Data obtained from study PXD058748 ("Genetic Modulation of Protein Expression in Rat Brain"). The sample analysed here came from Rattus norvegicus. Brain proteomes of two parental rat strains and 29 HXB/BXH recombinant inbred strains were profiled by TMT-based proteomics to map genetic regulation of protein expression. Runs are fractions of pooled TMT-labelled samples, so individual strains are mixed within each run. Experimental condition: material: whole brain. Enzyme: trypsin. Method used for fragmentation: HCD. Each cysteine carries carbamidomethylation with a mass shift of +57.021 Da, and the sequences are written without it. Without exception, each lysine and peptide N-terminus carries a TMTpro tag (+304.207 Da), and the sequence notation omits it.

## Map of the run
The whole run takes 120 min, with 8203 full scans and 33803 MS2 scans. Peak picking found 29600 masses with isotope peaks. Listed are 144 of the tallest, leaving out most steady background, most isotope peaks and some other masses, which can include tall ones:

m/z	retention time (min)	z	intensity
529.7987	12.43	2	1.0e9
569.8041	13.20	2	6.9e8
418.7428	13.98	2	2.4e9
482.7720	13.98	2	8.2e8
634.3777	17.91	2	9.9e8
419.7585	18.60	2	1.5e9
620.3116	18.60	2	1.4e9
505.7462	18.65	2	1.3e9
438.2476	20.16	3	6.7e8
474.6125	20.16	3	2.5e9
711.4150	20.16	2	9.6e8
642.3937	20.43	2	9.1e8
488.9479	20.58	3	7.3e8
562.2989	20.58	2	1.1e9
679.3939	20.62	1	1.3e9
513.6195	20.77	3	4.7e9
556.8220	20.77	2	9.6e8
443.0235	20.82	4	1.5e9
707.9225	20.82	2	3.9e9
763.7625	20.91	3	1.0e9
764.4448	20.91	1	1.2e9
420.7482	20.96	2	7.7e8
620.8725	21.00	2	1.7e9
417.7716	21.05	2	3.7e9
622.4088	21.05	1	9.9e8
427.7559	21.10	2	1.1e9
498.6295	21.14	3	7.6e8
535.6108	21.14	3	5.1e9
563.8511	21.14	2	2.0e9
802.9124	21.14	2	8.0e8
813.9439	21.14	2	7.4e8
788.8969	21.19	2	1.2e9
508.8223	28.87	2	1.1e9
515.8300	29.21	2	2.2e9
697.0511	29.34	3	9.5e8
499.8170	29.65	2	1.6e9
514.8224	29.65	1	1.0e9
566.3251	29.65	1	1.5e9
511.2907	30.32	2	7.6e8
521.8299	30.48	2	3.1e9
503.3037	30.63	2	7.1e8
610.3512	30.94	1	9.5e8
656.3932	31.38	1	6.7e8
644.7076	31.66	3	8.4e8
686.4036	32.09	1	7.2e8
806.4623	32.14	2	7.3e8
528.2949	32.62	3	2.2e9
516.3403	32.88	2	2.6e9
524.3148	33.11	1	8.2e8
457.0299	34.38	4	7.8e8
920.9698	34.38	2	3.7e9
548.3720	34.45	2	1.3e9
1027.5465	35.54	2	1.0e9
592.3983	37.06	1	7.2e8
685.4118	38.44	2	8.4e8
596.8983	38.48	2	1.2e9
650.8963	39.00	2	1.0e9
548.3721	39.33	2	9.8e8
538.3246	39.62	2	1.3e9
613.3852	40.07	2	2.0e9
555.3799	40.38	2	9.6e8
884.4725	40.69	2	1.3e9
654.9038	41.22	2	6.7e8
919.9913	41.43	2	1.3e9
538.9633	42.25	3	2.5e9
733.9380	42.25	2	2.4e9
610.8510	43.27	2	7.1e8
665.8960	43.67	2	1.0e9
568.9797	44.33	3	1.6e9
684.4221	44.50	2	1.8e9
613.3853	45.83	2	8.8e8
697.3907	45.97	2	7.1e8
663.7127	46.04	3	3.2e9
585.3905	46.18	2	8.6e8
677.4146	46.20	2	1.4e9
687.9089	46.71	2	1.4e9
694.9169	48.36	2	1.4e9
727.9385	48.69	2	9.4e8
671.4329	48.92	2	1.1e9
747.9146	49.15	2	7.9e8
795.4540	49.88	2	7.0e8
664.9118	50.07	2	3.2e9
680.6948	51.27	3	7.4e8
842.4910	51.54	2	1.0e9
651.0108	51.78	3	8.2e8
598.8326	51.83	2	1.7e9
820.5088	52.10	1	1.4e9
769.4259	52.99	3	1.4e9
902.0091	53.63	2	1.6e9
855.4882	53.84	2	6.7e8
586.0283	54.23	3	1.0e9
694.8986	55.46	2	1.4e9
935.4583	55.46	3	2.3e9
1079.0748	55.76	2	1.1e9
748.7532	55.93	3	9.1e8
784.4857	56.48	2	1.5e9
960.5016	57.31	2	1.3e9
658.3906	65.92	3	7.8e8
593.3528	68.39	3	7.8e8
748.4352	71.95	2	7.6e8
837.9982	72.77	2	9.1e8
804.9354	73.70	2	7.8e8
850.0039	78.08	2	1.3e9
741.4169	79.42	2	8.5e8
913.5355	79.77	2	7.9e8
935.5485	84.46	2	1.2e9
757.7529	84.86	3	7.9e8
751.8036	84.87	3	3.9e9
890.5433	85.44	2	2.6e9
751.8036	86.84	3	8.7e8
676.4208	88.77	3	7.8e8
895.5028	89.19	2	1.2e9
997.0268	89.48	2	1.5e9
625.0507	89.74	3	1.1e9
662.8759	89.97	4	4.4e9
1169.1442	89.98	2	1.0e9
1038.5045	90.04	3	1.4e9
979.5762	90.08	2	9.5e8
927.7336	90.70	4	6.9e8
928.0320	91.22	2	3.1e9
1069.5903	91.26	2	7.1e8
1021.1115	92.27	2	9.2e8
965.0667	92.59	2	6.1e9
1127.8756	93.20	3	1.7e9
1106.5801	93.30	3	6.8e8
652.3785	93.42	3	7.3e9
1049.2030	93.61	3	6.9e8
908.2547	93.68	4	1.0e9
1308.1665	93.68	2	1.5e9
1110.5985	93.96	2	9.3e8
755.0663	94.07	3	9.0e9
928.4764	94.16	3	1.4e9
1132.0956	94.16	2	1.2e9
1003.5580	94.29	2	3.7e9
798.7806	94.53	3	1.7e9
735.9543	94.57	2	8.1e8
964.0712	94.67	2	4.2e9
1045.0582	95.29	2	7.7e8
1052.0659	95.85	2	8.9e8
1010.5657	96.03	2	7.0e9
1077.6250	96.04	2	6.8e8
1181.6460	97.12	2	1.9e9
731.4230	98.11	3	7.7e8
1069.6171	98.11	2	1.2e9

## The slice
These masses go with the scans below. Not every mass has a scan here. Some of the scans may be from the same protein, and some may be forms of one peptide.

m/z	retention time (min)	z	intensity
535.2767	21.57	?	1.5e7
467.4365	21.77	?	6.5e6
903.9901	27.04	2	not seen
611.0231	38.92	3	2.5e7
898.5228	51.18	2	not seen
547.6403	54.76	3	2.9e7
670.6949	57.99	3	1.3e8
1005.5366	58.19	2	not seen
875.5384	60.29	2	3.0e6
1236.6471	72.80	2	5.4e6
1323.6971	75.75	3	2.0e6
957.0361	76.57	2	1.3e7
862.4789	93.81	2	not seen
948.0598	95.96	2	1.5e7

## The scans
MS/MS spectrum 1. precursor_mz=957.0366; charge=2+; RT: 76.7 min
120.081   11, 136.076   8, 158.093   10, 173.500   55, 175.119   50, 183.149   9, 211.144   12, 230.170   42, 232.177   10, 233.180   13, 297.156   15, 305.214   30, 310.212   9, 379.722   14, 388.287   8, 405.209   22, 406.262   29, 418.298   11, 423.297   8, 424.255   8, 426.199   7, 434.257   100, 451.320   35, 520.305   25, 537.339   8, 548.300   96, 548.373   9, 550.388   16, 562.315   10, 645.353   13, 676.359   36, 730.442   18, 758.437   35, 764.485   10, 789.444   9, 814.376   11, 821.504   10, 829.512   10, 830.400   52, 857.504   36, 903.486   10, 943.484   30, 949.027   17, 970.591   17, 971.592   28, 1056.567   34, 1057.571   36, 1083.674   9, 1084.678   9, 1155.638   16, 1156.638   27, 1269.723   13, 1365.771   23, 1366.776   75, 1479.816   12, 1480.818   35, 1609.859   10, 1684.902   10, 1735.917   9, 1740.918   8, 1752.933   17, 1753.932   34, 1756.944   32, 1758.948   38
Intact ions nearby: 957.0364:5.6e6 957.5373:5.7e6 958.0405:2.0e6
Sequences that fit:
1. ENPLVILPAQETER | 99%
From: Chaperone Ric-8A (Ric8a, Q80ZG1)
Peak assignments:
y1-NH3 158.09
y1 175.12
int. PL-CO 183.15
int. PL 211.14
int. PAQ 297.16
intact tag 305.21
int. PLV 310.21
y3 405.21
a1 406.26
int. PLVI 423.30
int. NPLV 424.26
int. PAQE 426.20
b1 434.26
a2 520.31
b2 548.30
b3 645.35
a4 730.44
b4 758.44
a5 829.51
y7 830.40
b5 857.50
y8 943.48
b6 970.59
y9 1056.57
y9 M+1 1057.57
b7 1083.67
b7 M+1 1084.68
y10 1155.64
y12 1365.77
y13 1479.82

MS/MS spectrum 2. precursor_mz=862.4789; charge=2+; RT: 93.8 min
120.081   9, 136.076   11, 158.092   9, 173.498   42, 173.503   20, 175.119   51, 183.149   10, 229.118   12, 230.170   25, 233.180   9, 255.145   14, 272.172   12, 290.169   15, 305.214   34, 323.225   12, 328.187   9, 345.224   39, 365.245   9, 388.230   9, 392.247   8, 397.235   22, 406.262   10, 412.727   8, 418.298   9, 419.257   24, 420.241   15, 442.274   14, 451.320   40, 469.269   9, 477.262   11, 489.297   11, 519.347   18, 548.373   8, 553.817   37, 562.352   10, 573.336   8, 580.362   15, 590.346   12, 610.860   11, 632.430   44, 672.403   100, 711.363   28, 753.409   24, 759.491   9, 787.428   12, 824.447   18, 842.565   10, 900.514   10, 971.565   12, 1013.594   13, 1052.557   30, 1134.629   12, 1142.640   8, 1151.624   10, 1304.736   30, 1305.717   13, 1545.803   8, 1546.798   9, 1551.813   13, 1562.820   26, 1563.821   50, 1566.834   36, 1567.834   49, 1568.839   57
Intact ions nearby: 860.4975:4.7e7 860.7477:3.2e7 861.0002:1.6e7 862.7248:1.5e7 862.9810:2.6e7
Sequences that fit:
1. NYELLDVVEAVR | 99%
From: RBR-type E3 ubiquitin transferase (Rnf31, E9PU29)
Peak assignments:
immonium Y 136.08
y1-NH3 158.09
y1 175.12
intact tag 305.21
int. LDV 328.19
y3 345.22
b1 419.26
y5 573.34
y6 672.40
b3 711.36
y7 787.43
b4 824.45
y8 900.51
y9 1013.59
b6 1052.56
y10 1142.64
b7 1151.62

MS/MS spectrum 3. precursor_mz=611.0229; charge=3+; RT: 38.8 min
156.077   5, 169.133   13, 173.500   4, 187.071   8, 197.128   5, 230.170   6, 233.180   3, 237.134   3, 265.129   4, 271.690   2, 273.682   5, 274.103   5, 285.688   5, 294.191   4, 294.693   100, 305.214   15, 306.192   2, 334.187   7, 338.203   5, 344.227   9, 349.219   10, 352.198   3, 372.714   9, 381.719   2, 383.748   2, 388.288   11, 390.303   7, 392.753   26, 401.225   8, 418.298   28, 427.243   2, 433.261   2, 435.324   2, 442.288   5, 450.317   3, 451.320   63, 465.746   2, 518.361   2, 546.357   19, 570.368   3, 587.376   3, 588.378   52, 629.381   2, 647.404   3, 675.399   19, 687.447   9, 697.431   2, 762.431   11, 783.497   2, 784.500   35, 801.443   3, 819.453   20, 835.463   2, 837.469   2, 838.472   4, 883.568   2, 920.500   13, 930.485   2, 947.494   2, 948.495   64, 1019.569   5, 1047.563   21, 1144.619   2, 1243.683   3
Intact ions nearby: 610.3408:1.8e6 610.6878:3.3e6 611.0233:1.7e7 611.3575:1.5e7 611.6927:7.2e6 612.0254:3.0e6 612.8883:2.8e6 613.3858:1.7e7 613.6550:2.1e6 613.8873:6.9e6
Sequences that fit:
1. LQESGEVPVHK | 99%
From: Protein lin-7 homolog A (Lin7a, Q9Z250)
Peak assignments:
int. VP-CO 169.13
int. GE 187.07
int. VP 197.13
int. VH 237.13
int. ESG 274.10
y2²⁺ 294.69
intact tag 305.21
int. PVH 334.19
y3²⁺ 344.23
a1 390.30
y4²⁺ 392.75
b1 418.30
y5²⁺ 442.29
y1 451.32
a2 518.36
b2 546.36
y2-H2O 570.37
y2 588.38
a3 647.40
b3 675.40
y3 687.45
b4 762.43
y4 784.50
b5-H2O 801.44
b5 819.45
y5 883.57
a6 920.50
b6-H2O 930.49
b6 948.50
a7 1019.57
b7 1047.56
b8 1144.62
b9 1243.68

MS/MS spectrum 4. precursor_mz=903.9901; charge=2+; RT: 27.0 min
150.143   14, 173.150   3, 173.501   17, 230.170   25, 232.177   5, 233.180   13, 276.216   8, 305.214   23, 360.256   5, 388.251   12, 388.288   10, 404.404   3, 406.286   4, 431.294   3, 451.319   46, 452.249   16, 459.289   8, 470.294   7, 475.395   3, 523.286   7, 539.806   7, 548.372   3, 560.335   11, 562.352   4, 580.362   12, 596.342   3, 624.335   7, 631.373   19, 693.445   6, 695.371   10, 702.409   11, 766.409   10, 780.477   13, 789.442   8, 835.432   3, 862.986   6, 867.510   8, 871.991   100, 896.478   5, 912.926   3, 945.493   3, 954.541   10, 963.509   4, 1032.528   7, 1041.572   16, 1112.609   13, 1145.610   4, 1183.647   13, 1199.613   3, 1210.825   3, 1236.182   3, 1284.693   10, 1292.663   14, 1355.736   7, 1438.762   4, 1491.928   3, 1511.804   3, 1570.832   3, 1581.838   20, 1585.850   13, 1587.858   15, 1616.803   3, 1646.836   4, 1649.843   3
Sequences that fit:
1. M(ox)ATAASSSSLEK | 99%
From: Actin, cytoplasmic 1 (Actb, P60711) (or a close relative)
Peak assignments:
intact tag 305.21
y1 451.32
b1 452.25
b2-CH4SO 459.29
b2 523.29
b3-CH4SO 560.34
y2-H2O 562.35
y2 580.36
a3 596.34
b3 624.34
b4-CH4SO 631.37
y3 693.45
b4 695.37
b5-CH4SO 702.41
b5 766.41
y4 780.48
b6-CH4SO 789.44
b6-H2O 835.43
y5 867.51
p-CH4SO²⁺ 871.99
y6 954.54
b8-CH4SO 963.51
y7 1041.57
y8 1112.61
y9 1183.65
y10 1284.69
b11-CH4SO 1292.66
y11 1355.74

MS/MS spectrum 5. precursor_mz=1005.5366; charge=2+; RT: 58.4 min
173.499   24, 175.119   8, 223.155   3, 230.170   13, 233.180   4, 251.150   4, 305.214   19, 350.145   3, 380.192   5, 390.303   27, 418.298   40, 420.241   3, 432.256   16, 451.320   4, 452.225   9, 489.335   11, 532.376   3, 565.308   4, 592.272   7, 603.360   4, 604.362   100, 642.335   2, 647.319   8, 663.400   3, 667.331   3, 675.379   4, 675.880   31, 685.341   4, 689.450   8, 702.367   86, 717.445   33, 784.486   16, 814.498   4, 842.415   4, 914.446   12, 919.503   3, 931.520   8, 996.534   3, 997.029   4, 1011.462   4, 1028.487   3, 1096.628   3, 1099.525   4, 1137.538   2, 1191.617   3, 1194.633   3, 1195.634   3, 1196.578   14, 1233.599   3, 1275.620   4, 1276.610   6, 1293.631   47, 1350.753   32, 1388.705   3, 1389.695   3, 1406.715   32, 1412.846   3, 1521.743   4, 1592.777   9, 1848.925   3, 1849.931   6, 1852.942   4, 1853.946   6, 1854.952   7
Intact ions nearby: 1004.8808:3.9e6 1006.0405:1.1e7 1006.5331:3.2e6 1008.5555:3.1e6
Sequences that fit:
1. IADLPPANPDHIGGYR | 99%
From: Solute carrier family 25 member 12 (Slc25a12, A0A8W1B2M1)
Peak assignments:
y1 175.12
int. HI-CO 223.16
int. HI 251.15
intact tag 305.21
int. PDH 350.15
int. PPAN 380.19
a1 390.30
b1 418.30
y4 452.23
b2 489.34
y5 565.31
int. PPANPD 592.27
b3 604.36
y12²⁺ 647.32
y6-NH3 685.34
a4 689.45
y6 702.37
b4 717.45
b5 814.50
y8 914.45
p-H2O²⁺ 996.53
p-NH3²⁺ 997.03
y9-NH3 1011.46
y9 1028.49
b8 1096.63
y10 1099.53
y11 1196.58
y12-H2O 1275.62
y12-NH3 1276.61
y12 1293.63
y13-H2O 1388.71
y13-NH3 1389.70
y13 1406.72
y14 1521.74
y15 1592.78

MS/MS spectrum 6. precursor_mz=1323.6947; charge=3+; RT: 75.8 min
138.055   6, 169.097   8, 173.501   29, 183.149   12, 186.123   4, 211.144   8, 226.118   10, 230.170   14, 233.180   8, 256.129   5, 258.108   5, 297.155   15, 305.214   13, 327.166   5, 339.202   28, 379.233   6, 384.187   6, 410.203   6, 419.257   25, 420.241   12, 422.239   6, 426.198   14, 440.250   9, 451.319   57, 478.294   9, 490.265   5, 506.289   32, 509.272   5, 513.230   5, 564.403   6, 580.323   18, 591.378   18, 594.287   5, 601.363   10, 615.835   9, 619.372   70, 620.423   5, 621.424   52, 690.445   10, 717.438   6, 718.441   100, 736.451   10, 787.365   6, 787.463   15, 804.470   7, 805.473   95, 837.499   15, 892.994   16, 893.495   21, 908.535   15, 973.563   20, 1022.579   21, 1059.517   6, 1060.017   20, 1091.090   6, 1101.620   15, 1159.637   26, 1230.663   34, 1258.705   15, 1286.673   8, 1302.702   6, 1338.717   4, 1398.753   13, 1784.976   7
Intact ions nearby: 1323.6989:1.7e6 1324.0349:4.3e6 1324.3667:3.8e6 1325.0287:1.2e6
Sequences that fit:
1. NSLVSPAQEPAPLQTAM(ox)EPQTTVVHNATDGIK | 99%
From: calcium/calmodulin-dependent protein kinase (Camk2g, A0A8I5ZX06)
Peak assignments:
int. PA 169.10
int. PL-CO 183.15
int. PL 211.14
int. PQ 226.12
int. SPA 256.13
int. QE 258.11
int. PAQ 297.16
intact tag 305.21
int. PQT 327.17
int. PLQ 339.20
int. PAPL 379.23
int. SPAQ 384.19
b1 419.26
int. PAQE 426.20
int. PLQT 440.25
y1 451.32
a2 478.29
b2 506.29
y2 564.40
y8²⁺ 580.32
a3 591.38
int. PAQEPA 594.29
b3-H2O 601.36
b3 619.37
y3 621.42
a4 690.45
b4 718.44
y4 736.45
b5-H2O 787.46
b5 805.47
y5 837.50
y14²⁺ 892.99
y14²⁺ M+1 893.50
y6 908.54
b7 973.56
y7 1022.58
b8 1101.62
y8 1159.64
b9 1230.66
y9 1258.71
b11 1398.75
y14 1784.98

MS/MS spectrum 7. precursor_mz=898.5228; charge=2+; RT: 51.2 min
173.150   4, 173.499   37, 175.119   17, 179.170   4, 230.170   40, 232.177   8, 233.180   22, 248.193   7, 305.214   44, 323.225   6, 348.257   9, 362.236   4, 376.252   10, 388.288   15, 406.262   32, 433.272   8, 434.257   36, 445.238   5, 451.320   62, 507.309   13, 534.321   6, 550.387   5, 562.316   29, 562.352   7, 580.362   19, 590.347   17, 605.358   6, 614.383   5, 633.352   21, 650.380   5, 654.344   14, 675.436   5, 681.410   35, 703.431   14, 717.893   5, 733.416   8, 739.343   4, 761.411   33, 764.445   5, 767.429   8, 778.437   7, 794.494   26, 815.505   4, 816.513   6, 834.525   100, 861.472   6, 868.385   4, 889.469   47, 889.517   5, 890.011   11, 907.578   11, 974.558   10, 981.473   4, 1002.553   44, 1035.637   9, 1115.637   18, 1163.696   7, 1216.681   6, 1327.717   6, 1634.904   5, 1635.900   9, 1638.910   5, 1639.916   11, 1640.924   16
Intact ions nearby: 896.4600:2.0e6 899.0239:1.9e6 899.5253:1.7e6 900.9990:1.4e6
Sequences that fit:
1. EQAQQILTEK | 99%
From: Golgin subfamily A member 4 (Golga4, Q5U4E6)
Peak assignments:
intact tag 305.21
a1 406.26
b1 434.26
y1 451.32
a2 534.32
b2 562.32
y2-H2O 562.35
y2 580.36
a3 605.36
b3 633.35
y3 681.41
a4 733.42
b4 761.41
y4 794.49
a5 861.47
b5 889.47
p-H2O²⁺ 889.52
p-NH3²⁺ 890.01
y5 907.58
a6 974.56
b6 1002.55
y6 1035.64
b7 1115.64
y7 1163.70
b8 1216.68
b9-H2O 1327.72

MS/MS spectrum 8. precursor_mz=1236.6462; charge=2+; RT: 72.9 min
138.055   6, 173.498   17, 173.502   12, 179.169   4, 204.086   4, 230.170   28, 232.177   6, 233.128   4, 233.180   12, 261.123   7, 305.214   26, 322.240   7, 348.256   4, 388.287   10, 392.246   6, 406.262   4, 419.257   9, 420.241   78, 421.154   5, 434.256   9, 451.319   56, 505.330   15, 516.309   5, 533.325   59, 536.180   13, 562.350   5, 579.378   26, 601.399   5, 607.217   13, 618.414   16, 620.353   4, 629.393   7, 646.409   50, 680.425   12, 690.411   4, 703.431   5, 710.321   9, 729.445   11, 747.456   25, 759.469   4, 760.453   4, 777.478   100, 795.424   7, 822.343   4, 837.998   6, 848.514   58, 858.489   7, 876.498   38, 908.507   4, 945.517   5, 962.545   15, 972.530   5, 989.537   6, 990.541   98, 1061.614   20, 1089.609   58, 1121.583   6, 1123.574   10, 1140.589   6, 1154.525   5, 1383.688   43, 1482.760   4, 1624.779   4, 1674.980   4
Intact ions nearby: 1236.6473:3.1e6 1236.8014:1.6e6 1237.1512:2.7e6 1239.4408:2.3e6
Sequences that fit:
1. DLLTENVPYCDAPTQK | 99%
From: Complex III assembly factor LYRM7 (Lyrm7, B4F7A1)
Peak assignments:
int. PY-CO 233.13
int. PY 261.12
intact tag 305.21
a1 392.25
b1 420.24
int. PYC 421.15
y1 451.32
a2 505.33
b2 533.33
int. PYCD 536.18
y2-NH3 562.35
y2 579.38
int. PYCDA 607.22
a3 618.41
b3 646.41
y3 680.43
b4-H2O 729.45
b4 747.46
y4-H2O 759.47
y4-NH3 760.45
y4 777.48
y5 848.51
b5-H2O 858.49
b5 876.50
a6 962.55
b6-H2O 972.53
b6 990.54
a7 1061.61
b7 1089.61
y7 1123.57
y9 1383.69
y10 1482.76
b11 1624.78

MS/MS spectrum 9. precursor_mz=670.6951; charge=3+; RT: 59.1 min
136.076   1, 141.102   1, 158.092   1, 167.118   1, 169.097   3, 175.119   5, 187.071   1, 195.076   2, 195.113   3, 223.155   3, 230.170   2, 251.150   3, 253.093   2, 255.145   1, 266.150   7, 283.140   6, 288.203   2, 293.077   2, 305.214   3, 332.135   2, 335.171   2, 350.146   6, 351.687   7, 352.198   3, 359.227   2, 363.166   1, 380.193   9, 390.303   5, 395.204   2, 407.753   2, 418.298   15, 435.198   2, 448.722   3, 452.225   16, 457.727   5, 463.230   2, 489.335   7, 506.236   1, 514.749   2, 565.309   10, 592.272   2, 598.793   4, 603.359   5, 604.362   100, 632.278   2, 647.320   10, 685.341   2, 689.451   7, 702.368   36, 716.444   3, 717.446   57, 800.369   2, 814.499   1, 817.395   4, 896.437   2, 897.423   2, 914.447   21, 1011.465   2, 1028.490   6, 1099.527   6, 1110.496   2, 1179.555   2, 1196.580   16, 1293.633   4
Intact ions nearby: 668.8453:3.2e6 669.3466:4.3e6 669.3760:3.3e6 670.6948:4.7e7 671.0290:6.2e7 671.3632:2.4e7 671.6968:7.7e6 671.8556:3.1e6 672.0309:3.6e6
The same neutral mass as scan 5, at another charge. The peaks in common include scan 5's y5, y6, y8, y9, y10, y11, y12 and y12²⁺.
Sequences that fit:
1. IADLPPANPDHIGGYR | 99%
From: Solute carrier family 25 member 12 (Slc25a12, A0A8W1B2M1)
Peak assignments:
immonium Y 136.08
int. PA-CO 141.10
y1-NH3 158.09
int. PP-CO 167.12
int. PA 169.10
y1 175.12
int. AD 187.07
int. PP 195.11
int. HI-CO 223.16
int. HI 251.15
int. DH 253.09
int. PPA 266.15
int. PAN 283.14
intact tag 305.21
int. PDH 350.15
y6²⁺ 351.69
int. PPAN 380.19
a1 390.30
y3 395.20
b1 418.30
y4-NH3 435.20
y8-H2O²⁺ 448.72
y4 452.23
y8²⁺ 457.73
int. PDHI 463.23
b2 489.34
y9-NH3²⁺ 506.24
y9²⁺ 514.75
y5 565.31
int. PPANPD 592.27
y11²⁺ 598.79
b3 604.36
int. PANPDH 632.28
y12²⁺ 647.32
y6-NH3 685.34
a4 689.45
y6 702.37
b4 717.45
y7-NH3 800.37
b5 814.50
y7 817.40
y8-H2O 896.44
y8-NH3 897.42
y8 914.45
y9-NH3 1011.47
y9 1028.49
y10 1099.53
y11-NH3 1179.56
y11 1196.58
y12 1293.63

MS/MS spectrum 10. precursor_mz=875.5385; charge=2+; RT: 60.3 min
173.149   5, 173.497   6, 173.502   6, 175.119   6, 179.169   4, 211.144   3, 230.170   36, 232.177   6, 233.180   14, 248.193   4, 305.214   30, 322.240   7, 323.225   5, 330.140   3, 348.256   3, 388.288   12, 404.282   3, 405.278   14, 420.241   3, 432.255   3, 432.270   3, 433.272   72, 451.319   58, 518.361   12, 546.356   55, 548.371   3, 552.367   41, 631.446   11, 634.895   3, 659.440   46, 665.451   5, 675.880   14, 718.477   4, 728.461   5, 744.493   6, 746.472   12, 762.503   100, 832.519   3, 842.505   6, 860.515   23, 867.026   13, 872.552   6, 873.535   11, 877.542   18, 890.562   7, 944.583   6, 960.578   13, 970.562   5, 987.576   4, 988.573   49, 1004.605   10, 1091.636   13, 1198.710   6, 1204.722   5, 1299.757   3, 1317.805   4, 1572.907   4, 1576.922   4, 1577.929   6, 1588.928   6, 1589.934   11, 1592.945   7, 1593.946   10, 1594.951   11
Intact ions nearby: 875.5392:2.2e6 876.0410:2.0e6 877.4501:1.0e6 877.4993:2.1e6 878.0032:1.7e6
Sequences that fit:
1. QLLSNQPLTK | 99%
From: DENN domain containing 5B (Dennd5b, A0A8I5ZYN4)
Peak assignments:
int. PL 211.14
intact tag 305.21
int. SNQ 330.14
a1 405.28
b1 433.27
y1 451.32
a2 518.36
b2 546.36
y2 552.37
a3 631.45
b3 659.44
y3 665.45
a4 718.48
b4-H2O 728.46
y4-H2O 744.49
b4 746.47
y4 762.50
a5 832.52
b5-H2O 842.51
b5 860.52
p-NH3²⁺ 867.03
y5-H2O 872.55
y5-NH3 873.54
y5 890.56
a6 960.58
b6-H2O 970.56
y6-NH3 987.58
b6 988.57
y6 1004.61
y7 1091.64
b8 1198.71
y8 1204.72
b9 1299.76
y9 1317.81

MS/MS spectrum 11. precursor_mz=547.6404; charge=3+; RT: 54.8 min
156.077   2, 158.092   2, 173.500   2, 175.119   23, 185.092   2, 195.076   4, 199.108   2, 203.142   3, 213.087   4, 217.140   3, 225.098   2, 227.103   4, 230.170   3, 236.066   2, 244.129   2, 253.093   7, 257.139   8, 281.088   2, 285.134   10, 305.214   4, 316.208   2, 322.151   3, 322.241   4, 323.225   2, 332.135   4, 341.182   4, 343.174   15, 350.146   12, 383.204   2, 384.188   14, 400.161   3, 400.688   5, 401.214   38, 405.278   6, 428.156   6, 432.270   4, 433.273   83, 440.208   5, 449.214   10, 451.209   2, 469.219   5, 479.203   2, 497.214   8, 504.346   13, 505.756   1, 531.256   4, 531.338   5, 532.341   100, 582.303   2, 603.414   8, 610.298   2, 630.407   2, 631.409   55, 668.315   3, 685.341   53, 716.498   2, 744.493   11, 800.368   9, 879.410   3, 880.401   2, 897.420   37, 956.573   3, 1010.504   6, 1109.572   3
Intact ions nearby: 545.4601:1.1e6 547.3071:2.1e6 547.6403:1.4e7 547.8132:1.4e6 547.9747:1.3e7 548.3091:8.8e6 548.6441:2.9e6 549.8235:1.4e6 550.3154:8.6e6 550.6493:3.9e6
Sequences that fit:
1. QVVLPDHFPER | 99%
From: Potassium channel tetramerization domain containing 16 (Kctd16, A0ABK0M5I7)
Peak assignments:
y1-NH3 158.09
y1 175.12
int. PD-CO 185.09
int. PE-CO 199.11
int. PD 213.09
int. DH-CO 225.10
int. PE 227.10
int. DH 253.09
int. HF-CO 257.14
int. HF 285.13
intact tag 305.21
y5²⁺ 343.17
int. PDH 350.15
y3-H2O 383.20
y3-NH3 384.19
int. DHF 400.16
y6²⁺ 400.69
y3 401.21
a1 405.28
b1 433.27
y7-H2O²⁺ 440.21
y7²⁺ 449.21
int. PDHF 497.21
a2 504.35
y8²⁺ 505.76
y4-NH3 531.26
b2 532.34
a3 603.41
b3 631.41
y5-NH3 668.32
y5 685.34
a4 716.50
b4 744.49
y6 800.37
y7-H2O 879.41
y7-NH3 880.40
y7 897.42
b6 956.57
y8 1010.50
y9 1109.57

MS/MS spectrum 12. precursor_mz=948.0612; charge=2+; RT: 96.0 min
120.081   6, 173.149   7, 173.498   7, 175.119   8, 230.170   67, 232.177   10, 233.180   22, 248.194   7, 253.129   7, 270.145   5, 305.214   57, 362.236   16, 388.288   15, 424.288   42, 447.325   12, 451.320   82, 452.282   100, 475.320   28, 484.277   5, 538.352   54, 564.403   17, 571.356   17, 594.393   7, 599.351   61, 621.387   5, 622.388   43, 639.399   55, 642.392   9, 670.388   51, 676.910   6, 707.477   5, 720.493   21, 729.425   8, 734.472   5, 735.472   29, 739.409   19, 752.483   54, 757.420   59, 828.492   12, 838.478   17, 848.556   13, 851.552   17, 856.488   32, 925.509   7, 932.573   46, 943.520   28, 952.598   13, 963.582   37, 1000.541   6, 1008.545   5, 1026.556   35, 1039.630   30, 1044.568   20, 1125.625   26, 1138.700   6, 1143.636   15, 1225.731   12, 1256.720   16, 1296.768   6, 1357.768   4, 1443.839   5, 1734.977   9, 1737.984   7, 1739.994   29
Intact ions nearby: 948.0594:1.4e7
Sequences that fit:
1. FFASVSTVLTSK | 99%
From: Hemoglobin alpha, adult chain 3 (Hba-a1, A0A0A0MP82) (or a close relative)
Peak assignments:
immonium F 120.08
intact tag 305.21
a1 424.29
y1 451.32
b1 452.28
y2 538.35
a2 571.36
b2 599.35
y3-H2O 621.39
y3 639.40
a3 642.39
b3 670.39
a4 729.43
y4-H2O 734.47
b4-H2O 739.41
y4 752.48
b4 757.42
a5 828.49
b5-H2O 838.48
y5 851.55
b5 856.49
b6-H2O 925.51
b6 943.52
y6 952.60
b7-H2O 1026.56
y7 1039.63
b7 1044.57
b8-H2O 1125.63
y8 1138.70
b8 1143.64
y9 1225.73
b9 1256.72
y10 1296.77
b10 1357.77
y11 1443.84

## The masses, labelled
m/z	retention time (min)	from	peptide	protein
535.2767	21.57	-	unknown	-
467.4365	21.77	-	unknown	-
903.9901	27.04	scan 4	M(ox)ATAASSSSLEK	Actb (or a close relative)
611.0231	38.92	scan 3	LQESGEVPVHK	Lin7a
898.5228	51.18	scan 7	EQAQQILTEK	Golga4
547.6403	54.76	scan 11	QVVLPDHFPER	Kctd16
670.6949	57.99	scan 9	IADLPPANPDHIGGYR	Slc25a12
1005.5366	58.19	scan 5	IADLPPANPDHIGGYR	Slc25a12
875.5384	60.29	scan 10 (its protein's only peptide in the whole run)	QLLSNQPLTK	Dennd5b (rests on one peptide)
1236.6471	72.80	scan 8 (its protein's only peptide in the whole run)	DLLTENVPYCDAPTQK	Lyrm7 (rests on one peptide)
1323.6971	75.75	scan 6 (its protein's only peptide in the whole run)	NSLVSPAQEPAPLQTAM(ox)EPQTTVVHNATDGIK	Camk2g (rests on one peptide)
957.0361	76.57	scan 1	ENPLVILPAQETER	Ric8a
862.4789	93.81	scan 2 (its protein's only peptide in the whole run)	NYELLDVVEAVR	Rnf31 (rests on one peptide)
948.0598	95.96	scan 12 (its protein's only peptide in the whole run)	FFASVSTVLTSK	Hba-a1 (or a close relative) (rests on one peptide)